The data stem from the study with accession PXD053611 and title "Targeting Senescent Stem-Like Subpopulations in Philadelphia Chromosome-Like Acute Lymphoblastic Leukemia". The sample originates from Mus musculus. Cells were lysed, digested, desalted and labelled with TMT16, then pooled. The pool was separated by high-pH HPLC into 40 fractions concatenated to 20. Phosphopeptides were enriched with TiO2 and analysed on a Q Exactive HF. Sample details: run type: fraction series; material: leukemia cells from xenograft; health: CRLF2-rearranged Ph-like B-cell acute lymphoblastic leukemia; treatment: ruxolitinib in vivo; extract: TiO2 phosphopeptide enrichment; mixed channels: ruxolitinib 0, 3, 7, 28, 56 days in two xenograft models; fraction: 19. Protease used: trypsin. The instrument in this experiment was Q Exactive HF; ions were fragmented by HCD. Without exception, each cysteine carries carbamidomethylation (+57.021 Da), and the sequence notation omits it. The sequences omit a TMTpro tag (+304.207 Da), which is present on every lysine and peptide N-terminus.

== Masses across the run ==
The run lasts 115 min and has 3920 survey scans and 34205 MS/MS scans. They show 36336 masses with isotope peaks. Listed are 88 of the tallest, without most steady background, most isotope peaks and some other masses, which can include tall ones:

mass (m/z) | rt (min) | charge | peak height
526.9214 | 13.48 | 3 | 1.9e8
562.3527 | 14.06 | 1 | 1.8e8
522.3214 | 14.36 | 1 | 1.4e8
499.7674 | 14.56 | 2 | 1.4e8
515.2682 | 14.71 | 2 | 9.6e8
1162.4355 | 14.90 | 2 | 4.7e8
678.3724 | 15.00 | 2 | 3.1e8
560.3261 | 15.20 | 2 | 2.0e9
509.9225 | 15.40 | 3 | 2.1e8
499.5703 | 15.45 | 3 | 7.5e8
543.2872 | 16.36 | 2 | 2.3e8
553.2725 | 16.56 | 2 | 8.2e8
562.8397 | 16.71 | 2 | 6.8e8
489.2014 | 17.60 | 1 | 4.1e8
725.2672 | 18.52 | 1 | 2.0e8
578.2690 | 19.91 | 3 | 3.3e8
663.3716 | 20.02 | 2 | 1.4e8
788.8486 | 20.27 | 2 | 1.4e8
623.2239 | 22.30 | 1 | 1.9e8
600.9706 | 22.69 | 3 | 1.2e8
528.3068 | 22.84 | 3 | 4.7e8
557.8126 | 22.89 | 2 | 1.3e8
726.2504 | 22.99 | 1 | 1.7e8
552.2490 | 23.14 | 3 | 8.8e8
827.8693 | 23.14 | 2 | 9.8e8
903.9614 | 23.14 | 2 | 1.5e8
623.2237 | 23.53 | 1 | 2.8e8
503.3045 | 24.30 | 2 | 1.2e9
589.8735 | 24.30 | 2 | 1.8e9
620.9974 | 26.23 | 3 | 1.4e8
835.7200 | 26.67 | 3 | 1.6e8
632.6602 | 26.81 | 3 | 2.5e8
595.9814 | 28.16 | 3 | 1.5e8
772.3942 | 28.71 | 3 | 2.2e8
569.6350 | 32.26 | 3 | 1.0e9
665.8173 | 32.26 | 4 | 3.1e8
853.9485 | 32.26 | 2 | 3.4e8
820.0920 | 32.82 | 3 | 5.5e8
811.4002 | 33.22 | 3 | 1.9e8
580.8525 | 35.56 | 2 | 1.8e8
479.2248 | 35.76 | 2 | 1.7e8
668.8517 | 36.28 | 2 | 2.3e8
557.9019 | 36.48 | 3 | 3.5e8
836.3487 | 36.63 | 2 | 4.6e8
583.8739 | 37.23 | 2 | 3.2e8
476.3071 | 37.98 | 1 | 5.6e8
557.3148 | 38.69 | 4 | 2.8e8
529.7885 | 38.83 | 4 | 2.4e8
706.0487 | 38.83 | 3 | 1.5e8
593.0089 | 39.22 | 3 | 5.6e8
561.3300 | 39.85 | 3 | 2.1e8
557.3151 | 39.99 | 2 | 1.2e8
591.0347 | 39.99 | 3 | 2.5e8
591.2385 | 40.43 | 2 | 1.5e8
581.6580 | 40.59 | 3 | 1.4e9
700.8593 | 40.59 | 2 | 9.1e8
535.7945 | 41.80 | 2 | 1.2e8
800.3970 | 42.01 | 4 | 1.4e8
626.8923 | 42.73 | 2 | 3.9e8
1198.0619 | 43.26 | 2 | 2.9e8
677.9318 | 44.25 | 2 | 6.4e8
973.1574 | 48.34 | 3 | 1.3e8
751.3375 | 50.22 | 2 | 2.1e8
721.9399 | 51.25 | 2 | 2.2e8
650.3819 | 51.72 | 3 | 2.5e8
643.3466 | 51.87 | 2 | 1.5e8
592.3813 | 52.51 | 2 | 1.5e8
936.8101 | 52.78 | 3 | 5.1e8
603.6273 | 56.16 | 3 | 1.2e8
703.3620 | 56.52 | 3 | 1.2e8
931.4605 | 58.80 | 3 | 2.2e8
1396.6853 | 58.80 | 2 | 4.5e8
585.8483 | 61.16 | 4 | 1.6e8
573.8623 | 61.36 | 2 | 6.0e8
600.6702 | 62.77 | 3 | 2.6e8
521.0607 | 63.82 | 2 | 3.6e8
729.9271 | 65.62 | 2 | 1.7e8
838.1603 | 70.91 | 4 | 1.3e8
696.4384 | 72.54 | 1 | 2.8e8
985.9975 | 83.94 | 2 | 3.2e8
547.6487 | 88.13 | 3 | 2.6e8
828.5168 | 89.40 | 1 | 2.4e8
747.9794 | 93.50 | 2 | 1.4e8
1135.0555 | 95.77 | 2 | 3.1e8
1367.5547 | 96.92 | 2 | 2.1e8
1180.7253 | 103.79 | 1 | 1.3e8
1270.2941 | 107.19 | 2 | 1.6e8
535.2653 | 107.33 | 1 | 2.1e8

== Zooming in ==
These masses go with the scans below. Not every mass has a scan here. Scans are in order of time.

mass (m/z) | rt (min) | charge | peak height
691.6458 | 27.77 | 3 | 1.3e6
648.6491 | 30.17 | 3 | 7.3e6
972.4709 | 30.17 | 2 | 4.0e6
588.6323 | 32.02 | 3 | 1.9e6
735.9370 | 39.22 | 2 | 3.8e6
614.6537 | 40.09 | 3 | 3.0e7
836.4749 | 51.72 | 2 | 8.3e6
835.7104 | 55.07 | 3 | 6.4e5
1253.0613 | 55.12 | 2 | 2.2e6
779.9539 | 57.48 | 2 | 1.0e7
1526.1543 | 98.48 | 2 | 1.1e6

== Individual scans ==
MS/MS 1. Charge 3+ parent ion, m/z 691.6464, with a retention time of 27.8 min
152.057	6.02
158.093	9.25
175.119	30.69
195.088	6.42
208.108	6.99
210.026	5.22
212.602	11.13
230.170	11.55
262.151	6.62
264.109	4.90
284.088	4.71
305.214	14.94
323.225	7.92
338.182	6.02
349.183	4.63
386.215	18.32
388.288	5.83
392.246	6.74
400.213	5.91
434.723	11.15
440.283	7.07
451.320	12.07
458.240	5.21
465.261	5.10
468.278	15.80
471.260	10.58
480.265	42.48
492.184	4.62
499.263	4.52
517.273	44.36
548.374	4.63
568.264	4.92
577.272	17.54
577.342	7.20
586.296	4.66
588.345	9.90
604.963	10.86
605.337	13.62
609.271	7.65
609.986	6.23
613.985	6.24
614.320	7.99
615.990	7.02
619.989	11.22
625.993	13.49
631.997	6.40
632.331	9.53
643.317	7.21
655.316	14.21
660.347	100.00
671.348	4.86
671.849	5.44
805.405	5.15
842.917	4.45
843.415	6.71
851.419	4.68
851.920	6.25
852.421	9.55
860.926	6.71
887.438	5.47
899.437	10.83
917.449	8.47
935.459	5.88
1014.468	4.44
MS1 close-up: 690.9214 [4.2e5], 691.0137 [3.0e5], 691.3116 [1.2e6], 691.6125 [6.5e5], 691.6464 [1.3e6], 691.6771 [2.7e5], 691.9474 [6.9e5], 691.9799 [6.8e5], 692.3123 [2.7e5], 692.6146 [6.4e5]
Top hit: RSGPTSS[Phospho]PFSS[Phospho]PASSR picked at isotope +1, 65%; else RSGPTS[Phospho]SPFSS[Phospho]PASSR picked at isotope +1, 10%
The fragments leave the site open.
Fragment matches for the first candidate: 158.093 (y1-NH3), 175.119 (y1), 262.151 (y2), 305.214 (whole tag), 349.183 (y3), 480.265 (b7-H3PO4²⁺), 499.263 (y5-H2O), 517.273 (y5), 586.296 (y6-H3PO4), 588.345 (b3-NH3), 917.449 (y9-H3PO4)

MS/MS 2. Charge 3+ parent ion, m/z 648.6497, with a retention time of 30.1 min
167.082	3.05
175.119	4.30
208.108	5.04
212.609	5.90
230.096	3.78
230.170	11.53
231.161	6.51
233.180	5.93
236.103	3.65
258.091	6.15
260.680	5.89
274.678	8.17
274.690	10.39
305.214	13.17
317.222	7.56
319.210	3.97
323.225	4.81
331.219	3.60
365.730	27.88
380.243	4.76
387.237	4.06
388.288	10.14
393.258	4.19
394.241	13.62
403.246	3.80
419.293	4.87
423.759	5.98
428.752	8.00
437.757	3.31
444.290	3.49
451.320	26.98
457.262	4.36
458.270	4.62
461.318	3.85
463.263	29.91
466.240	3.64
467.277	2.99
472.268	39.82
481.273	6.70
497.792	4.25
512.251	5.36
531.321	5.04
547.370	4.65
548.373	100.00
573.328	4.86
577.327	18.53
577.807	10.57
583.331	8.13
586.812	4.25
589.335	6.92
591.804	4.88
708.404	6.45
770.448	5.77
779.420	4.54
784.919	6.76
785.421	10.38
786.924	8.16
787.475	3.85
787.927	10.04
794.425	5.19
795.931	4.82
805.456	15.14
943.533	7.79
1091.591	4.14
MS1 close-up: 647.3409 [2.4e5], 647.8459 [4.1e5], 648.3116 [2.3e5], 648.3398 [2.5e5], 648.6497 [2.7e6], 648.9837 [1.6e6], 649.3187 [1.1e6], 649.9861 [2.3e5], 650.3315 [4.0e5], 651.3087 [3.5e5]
Top hit: RSLS[Phospho]GSS[Phospho]PCPK, 95%
Fragment matches: 231.161 (b1²⁺), 274.678 (b2²⁺), 274.690 (y2²⁺), 305.214 (whole tag), 331.219 (b3²⁺), 365.730 (b4-H3PO4²⁺), 394.241 (b5-H3PO4²⁺), 437.757 (b6-H3PO4²⁺), 451.320 (y1), 461.318 (b1), 531.321 (b2-NH3), 548.373 (y2), 708.404 (y3), 787.475 (b5-H3PO4), 805.456 (y4)

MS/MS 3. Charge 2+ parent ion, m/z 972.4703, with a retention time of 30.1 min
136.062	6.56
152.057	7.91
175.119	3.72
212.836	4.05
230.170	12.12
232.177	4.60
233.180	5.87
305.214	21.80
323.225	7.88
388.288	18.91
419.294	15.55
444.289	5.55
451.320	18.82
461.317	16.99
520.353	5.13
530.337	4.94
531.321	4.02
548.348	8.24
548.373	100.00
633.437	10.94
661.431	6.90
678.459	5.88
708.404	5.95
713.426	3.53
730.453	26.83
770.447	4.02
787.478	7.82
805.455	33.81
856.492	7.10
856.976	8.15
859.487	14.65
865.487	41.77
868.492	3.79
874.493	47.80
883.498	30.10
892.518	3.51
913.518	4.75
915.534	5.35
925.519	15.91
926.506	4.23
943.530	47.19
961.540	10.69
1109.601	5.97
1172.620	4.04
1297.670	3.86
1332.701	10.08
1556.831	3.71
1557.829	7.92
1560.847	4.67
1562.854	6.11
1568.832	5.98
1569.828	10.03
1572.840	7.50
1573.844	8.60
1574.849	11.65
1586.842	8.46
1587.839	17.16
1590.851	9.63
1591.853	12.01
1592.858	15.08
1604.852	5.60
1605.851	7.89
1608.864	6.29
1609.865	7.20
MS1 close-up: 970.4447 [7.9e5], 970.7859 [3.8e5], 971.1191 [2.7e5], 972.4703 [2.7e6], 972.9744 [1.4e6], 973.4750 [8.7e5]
Same neutral mass as scan 2, in a different charge state and at about the same time. The peaks in common include scan 2's b1, y1, y2, y3 and y4.
Top hit: RSLS[Phospho]GSS[Phospho]PCPK, 60%; else RSLSGS[Phospho]S[Phospho]PCPK, 20%; else RSLS[Phospho]GS[Phospho]SPCPK, 15%
The fragments leave the site open.
Fragment matches for the first candidate: 305.214 (whole tag), 451.320 (y1), 461.317 (b1), 520.353 (a2), 530.337 (b2-H2O), 531.321 (b2-NH3), 548.348 (b2), 548.373 (y2), 633.437 (a3), 661.431 (b3), 708.404 (y3), 730.453 (b4-H3PO4), 787.478 (b5-H3PO4), 805.455 (y4)

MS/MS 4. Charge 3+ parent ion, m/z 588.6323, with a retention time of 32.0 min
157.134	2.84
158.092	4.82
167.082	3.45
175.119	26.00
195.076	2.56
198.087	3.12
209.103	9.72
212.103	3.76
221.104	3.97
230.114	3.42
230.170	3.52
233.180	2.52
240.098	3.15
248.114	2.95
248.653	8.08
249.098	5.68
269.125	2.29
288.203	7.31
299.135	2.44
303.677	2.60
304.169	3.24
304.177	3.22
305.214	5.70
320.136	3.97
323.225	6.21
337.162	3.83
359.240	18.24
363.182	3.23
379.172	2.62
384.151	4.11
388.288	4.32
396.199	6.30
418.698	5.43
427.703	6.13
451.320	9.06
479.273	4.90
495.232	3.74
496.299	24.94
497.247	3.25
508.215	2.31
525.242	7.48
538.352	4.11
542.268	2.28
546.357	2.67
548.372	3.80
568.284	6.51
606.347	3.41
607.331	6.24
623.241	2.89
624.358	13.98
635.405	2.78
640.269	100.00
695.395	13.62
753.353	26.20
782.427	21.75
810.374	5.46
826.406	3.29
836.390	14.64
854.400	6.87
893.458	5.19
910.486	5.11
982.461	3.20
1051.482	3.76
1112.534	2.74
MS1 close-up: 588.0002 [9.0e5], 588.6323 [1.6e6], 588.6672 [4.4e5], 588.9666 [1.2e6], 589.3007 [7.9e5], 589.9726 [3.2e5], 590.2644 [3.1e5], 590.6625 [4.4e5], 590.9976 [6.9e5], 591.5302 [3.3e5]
Top hit: EDIT[Phospho]HSAQHALR picked at isotope +2, 90%
Fragment matches: 158.092 (y1-NH3), 175.119 (y1), 248.653 (y4²⁺), 288.203 (y2), 304.169 (y5-NH3²⁺), 305.214 (whole tag), 337.162 (int. AQH), 359.240 (y3), 479.273 (y4-NH3), 496.299 (y4), 607.331 (y5-NH3), 624.358 (y5), 695.395 (y6), 782.427 (y7)

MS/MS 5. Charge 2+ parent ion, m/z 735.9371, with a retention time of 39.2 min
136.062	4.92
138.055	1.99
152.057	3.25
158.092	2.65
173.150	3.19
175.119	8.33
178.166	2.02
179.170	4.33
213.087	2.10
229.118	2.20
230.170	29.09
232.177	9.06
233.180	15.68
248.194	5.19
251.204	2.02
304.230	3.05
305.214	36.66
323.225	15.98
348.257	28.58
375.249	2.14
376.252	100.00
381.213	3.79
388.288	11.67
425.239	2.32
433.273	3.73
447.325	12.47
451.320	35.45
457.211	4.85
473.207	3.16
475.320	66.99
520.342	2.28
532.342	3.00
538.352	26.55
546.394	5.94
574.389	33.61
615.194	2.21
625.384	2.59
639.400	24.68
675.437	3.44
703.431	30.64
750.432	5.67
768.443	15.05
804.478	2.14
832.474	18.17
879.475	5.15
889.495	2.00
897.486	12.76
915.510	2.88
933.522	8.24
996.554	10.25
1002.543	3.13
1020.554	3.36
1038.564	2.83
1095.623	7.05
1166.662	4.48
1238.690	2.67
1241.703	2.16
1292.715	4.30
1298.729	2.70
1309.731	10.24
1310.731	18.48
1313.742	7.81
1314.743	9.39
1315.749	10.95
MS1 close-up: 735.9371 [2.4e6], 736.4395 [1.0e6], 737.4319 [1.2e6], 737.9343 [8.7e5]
Top hit: AVVEETSK, 99%
Fragment matches: 229.118 (int. VE), 305.214 (whole tag), 348.257 (a1), 376.252 (b1), 447.325 (a2), 451.320 (y1), 475.320 (b2), 520.342 (y2-H2O), 538.352 (y2), 546.394 (a3), 574.389 (b3), 639.400 (y3), 675.437 (a4), 703.431 (b4), 750.432 (y4-H2O), 768.443 (y4), 804.478 (a5), 832.474 (b5), 879.475 (y5-H2O), 897.486 (y5), 915.510 (b6-H2O), 933.522 (b6), 996.554 (y6), 1002.543 (b7-H2O), 1020.554 (b7), 1095.623 (y7)

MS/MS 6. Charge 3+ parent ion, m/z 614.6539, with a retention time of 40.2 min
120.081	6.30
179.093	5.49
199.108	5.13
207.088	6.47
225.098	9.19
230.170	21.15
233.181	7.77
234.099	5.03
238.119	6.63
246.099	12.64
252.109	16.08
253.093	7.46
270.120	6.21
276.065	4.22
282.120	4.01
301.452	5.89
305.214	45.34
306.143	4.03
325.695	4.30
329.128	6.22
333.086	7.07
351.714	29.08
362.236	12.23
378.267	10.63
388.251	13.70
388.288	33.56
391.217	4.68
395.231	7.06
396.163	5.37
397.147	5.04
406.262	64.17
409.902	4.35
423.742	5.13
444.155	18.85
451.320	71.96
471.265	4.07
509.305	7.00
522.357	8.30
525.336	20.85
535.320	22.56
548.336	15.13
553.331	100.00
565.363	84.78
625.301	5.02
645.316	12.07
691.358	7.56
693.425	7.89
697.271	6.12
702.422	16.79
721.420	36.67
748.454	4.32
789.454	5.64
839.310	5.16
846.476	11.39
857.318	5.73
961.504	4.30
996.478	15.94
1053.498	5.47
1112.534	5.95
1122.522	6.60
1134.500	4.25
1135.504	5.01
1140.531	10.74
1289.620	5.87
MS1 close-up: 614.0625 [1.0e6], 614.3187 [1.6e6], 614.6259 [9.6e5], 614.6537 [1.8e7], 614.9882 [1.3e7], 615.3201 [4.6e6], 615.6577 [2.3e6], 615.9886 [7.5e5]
Top hit: TFPACDGSHNK, 99%
Fragment matches: 120.081 (immonium F), 207.088 (int. SH-H2O), 225.098 (int. SH), 252.109 (int. HN), 276.065 (int. CD), 282.120 (int. GSH), 305.214 (whole tag), 329.128 (int. PAC), 333.086 (int. CDG), 351.714 (y3²⁺), 378.267 (a1), 395.231 (y4²⁺), 396.163 (int. GSHN), 397.147 (int. DGSH), 406.262 (b1), 423.742 (y5²⁺), 444.155 (int. PACD), 451.320 (y1), 525.336 (a2), 535.320 (b2-H2O), 548.336 (y2-NH3), 553.331 (b2), 565.363 (y2), 645.316 (y9²⁺), 693.425 (a4), 702.422 (y3), 721.420 (b4), 789.454 (y4), 846.476 (y5), 961.504 (y6), 996.478 (b6), 1053.498 (b7), 1112.534 (a8), 1122.522 (b8-H2O), 1140.531 (b8), 1289.620 (y9)

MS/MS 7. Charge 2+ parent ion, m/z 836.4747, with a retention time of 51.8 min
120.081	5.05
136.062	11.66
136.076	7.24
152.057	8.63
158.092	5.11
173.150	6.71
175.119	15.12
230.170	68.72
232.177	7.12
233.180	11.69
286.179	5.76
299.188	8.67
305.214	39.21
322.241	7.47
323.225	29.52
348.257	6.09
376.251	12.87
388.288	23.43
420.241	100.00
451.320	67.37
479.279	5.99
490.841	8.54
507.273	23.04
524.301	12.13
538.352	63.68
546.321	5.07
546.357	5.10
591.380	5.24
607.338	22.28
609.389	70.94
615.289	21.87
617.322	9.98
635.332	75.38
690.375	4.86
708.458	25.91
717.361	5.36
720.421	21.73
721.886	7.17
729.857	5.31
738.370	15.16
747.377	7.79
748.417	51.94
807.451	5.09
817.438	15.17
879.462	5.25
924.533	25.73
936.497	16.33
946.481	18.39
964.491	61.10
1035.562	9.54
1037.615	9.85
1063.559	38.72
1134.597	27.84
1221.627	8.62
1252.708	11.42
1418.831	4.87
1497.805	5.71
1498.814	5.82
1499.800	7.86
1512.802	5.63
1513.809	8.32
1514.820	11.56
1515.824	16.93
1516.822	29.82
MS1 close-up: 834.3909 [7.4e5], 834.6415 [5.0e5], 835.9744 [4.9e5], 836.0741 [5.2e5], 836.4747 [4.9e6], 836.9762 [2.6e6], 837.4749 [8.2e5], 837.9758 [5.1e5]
Top hit: DSQLSEVASK, 99%
Fragment matches: 305.214 (whole tag), 420.241 (b1), 451.320 (y1), 479.279 (a2), 507.273 (b2), 538.352 (y2), 591.380 (y3-H2O), 607.338 (a3), 609.389 (y3), 617.322 (b3-H2O), 635.332 (b3), 708.458 (y4), 720.421 (a4), 748.417 (b4), 817.438 (b5-H2O), 924.533 (y6), 936.497 (a6), 946.481 (b6-H2O), 964.491 (b6), 1035.562 (a7), 1037.615 (y7), 1063.559 (b7), 1134.597 (b8), 1221.627 (b9), 1252.708 (y9)

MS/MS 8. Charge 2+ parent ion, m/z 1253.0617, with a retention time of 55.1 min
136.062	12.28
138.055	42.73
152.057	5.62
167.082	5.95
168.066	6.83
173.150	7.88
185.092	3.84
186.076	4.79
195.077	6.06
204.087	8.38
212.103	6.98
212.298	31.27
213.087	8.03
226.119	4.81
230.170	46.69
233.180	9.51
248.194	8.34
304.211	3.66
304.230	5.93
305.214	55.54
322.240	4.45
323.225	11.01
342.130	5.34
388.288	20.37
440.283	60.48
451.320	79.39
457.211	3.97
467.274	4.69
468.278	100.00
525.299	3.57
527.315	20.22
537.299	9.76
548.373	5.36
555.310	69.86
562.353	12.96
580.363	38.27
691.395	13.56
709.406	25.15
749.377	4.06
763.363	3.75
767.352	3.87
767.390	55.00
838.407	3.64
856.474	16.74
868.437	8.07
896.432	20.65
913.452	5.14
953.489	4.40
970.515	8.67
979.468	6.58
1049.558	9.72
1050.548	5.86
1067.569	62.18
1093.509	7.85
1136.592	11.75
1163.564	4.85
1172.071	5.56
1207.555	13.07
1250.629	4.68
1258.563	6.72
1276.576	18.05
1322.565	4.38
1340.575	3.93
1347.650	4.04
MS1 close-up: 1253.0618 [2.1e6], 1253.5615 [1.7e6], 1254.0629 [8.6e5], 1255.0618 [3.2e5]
Top hit: YSPDEM[Oxidation]NNS[Phospho]PNFEEK, 99%
Fragment matches: 167.082 (int. SP-H2O), 185.092 (int. SP), 212.103 (int. PN), 213.087 (int. PD), 305.214 (whole tag), 342.130 (int. PDE), 440.283 (a1), 451.320 (y1), 468.278 (b1), 527.315 (a2), 537.299 (b2-H2O), 555.310 (b2), 562.353 (y2-H2O), 580.363 (y2), 691.395 (y3-H2O), 709.406 (y3), 749.377 (b4-H2O), 767.390 (b4), 856.474 (y4), 868.437 (a5), 896.432 (b5), 953.489 (y5-NH3), 970.515 (y5), 979.468 (b6-CH4SO), 1049.558 (y6-H2O), 1050.548 (y6-NH3), 1067.569 (y6), 1093.509 (b7-CH4SO), 1136.592 (y7-H3PO4), 1207.555 (b8-CH4SO), 1250.629 (y8-H3PO4), 1340.575 (b9-H3PO4)

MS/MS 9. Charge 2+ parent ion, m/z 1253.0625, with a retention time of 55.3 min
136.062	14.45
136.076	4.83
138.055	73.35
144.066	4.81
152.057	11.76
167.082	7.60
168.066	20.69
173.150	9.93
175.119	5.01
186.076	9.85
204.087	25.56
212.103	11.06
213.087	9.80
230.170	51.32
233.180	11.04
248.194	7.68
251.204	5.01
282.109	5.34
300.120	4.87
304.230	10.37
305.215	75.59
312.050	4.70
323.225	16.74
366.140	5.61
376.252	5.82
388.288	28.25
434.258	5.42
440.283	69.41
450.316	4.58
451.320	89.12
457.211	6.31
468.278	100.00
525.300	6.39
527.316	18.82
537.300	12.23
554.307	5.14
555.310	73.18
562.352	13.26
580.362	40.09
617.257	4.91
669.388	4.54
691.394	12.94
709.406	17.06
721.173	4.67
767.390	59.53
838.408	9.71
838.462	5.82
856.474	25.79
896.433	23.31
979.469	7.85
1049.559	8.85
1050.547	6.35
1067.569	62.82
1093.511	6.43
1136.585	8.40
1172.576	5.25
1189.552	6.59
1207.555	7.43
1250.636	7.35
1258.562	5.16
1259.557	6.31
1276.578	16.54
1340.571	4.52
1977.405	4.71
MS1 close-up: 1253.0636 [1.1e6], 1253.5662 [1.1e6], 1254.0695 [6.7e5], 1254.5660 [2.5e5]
Same precursor as scan 8 and at about the same time. The peaks in common include scan 8's b2, b4, b5, y1, y2, y3, y4 and y6.
Top hit: YSPDEM[Oxidation]NNS[Phospho]PNFEEK, 99%
Fragment matches: 136.076 (immonium Y), 212.103 (int. PN), 213.087 (int. PD), 282.109 (int. SPD-H2O), 300.120 (int. SPD), 305.215 (whole tag), 440.283 (a1), 451.320 (y1), 468.278 (b1), 527.316 (a2), 537.300 (b2-H2O), 555.310 (b2), 562.352 (y2-H2O), 580.362 (y2), 617.257 (int. PNFEE), 691.394 (y3-H2O), 709.406 (y3), 767.390 (b4), 838.462 (y4-H2O), 856.474 (y4), 896.433 (b5), 979.469 (b6-CH4SO), 1049.559 (y6-H2O), 1050.547 (y6-NH3), 1067.569 (y6), 1093.511 (b7-CH4SO), 1136.585 (y7-H3PO4), 1207.555 (b8-CH4SO), 1250.636 (y8-H3PO4), 1340.571 (b9-H3PO4)

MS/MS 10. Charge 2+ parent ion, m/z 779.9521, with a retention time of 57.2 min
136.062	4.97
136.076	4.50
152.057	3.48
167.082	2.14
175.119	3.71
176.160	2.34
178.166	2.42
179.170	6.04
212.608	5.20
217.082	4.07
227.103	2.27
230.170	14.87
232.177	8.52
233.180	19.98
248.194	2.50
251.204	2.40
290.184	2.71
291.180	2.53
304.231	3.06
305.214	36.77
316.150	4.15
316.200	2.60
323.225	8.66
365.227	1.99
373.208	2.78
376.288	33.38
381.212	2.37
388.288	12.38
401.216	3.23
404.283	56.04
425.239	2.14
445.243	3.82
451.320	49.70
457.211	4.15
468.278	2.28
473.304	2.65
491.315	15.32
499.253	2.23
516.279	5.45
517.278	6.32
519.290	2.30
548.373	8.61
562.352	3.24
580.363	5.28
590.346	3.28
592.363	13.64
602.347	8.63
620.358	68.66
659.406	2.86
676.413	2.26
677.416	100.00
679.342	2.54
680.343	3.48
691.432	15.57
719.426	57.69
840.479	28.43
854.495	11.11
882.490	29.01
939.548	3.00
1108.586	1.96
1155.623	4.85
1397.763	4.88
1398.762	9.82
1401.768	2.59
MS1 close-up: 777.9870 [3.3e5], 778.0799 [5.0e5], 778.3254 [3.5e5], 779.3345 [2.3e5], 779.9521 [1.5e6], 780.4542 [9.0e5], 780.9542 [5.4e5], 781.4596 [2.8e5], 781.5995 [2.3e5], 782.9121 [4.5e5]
Top hit: VSQ[Deamidated]VIM[Oxidation]EK, 99%
Fragment matches: 217.082 (int. SQ[Deamidated]), 305.214 (whole tag), 316.150 (int. SQ[Deamidated]V), 376.288 (a1), 404.283 (b1), 451.320 (y1), 473.304 (b2-H2O), 491.315 (b2), 562.352 (y2-H2O), 580.363 (y2), 592.363 (a3), 602.347 (b3-H2O), 620.358 (b3), 691.432 (a4), 719.426 (b4), 840.479 (y4), 939.548 (y5), 1108.586 (b7), 1155.623 (y7)

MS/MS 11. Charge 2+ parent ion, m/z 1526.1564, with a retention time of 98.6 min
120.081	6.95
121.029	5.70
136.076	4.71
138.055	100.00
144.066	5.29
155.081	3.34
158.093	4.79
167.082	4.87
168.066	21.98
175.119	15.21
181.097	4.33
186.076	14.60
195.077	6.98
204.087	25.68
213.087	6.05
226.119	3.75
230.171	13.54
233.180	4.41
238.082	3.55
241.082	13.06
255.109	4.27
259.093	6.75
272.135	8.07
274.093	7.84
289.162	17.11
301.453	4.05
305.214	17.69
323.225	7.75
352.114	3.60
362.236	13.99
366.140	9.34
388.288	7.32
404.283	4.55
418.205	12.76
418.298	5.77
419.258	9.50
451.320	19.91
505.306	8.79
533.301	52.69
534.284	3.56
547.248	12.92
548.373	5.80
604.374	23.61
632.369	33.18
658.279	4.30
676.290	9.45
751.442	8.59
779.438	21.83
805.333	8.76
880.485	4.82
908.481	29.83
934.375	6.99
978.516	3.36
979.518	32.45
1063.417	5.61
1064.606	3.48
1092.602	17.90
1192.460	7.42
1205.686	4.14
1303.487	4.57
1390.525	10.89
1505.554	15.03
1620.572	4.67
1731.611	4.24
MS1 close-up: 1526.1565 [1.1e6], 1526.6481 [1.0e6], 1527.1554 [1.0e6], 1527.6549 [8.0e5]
Top hit: GGNVFEALIQDDS[Phospho]EEEEEEEENR, 99%
Fragment matches: 120.081 (immonium F), 158.093 (y1-NH3), 175.119 (y1), 241.082 (int. EE-H2O), 259.093 (int. EE), 272.135 (y2-NH3), 289.162 (y2), 305.214 (whole tag), 362.236 (b1), 418.205 (y3), 419.258 (b2), 505.306 (a3), 533.301 (b3), 547.248 (y4), 604.374 (a4), 632.369 (b4), 658.279 (y5-H2O), 676.290 (y5), 751.442 (a5), 779.438 (b5), 805.333 (y6), 880.485 (a6), 908.481 (b6), 934.375 (y7), 979.518 (b7), 1063.417 (y8), 1064.606 (a8), 1092.602 (b8), 1192.460 (y9), 1205.686 (b9), 1303.487 (y10-H2O), 1390.525 (y11-H3PO4), 1505.554 (y12-H3PO4), 1620.572 (y13-H3PO4)

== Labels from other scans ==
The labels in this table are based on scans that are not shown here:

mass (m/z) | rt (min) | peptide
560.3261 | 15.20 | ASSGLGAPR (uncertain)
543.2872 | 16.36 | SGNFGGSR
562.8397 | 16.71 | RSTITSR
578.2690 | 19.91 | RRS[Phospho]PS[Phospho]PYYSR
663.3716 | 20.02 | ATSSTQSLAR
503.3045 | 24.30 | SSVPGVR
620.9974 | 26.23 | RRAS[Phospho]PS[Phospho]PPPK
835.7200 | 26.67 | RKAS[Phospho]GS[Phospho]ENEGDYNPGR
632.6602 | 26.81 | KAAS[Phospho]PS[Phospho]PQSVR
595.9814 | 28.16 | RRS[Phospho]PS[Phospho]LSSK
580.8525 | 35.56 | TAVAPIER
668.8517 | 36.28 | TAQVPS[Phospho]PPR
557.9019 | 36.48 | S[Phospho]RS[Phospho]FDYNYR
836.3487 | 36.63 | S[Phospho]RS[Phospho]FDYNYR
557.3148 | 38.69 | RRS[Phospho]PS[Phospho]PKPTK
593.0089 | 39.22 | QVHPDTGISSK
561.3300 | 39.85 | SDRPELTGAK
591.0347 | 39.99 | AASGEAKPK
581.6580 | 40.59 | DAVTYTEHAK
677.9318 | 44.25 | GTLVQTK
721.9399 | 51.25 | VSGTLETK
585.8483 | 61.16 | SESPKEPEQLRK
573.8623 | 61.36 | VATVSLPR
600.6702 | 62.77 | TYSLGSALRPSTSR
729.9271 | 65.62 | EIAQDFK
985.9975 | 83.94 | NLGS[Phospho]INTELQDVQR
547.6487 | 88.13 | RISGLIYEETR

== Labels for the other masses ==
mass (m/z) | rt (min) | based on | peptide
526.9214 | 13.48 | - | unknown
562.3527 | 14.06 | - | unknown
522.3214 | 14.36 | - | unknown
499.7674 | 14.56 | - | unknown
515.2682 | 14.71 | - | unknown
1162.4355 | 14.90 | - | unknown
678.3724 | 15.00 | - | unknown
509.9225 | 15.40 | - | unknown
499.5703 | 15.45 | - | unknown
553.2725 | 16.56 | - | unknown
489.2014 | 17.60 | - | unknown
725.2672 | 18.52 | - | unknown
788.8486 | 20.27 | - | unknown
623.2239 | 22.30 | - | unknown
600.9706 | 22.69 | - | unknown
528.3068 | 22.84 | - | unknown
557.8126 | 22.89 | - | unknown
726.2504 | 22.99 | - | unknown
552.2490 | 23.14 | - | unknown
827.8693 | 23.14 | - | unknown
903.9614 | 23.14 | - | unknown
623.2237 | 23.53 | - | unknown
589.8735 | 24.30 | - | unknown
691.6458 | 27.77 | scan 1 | RSGPTSS[Phospho]PFSS[Phospho]PASSR picked at isotope +1 (uncertain)
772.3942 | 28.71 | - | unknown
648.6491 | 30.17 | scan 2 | RSLS[Phospho]GSS[Phospho]PCPK
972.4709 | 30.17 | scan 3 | RSLS[Phospho]GSS[Phospho]PCPK (site uncertain)
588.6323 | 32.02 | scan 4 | EDIT[Phospho]HSAQHALR picked at isotope +2
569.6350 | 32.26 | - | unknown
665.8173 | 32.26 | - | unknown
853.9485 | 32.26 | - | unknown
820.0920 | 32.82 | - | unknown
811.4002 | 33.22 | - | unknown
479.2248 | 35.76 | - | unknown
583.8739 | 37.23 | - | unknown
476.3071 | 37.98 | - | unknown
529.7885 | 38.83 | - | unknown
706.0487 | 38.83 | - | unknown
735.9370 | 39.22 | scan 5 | AVVEETSK
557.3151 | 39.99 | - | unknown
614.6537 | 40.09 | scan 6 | TFPACDGSHNK
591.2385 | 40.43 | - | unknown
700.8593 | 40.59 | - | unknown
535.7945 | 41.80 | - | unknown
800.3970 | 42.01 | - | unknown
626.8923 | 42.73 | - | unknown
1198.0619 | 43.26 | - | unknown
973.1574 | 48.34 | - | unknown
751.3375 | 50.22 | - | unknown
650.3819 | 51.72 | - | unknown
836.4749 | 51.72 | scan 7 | DSQLSEVASK
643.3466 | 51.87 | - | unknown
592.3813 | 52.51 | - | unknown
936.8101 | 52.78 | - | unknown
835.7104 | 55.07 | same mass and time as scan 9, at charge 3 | YSPDEM[Oxidation]NNS[Phospho]PNFEEK
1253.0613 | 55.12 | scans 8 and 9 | YSPDEM[Oxidation]NNS[Phospho]PNFEEK
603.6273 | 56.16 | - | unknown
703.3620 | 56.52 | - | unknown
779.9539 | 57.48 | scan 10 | VSQ[Deamidated]VIM[Oxidation]EK
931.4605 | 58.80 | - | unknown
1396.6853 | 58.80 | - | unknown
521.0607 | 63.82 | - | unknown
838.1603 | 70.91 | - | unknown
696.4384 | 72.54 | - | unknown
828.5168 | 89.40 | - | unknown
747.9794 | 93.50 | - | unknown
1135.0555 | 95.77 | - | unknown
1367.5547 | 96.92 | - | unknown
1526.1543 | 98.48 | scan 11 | GGNVFEALIQDDS[Phospho]EEEEEEEENR
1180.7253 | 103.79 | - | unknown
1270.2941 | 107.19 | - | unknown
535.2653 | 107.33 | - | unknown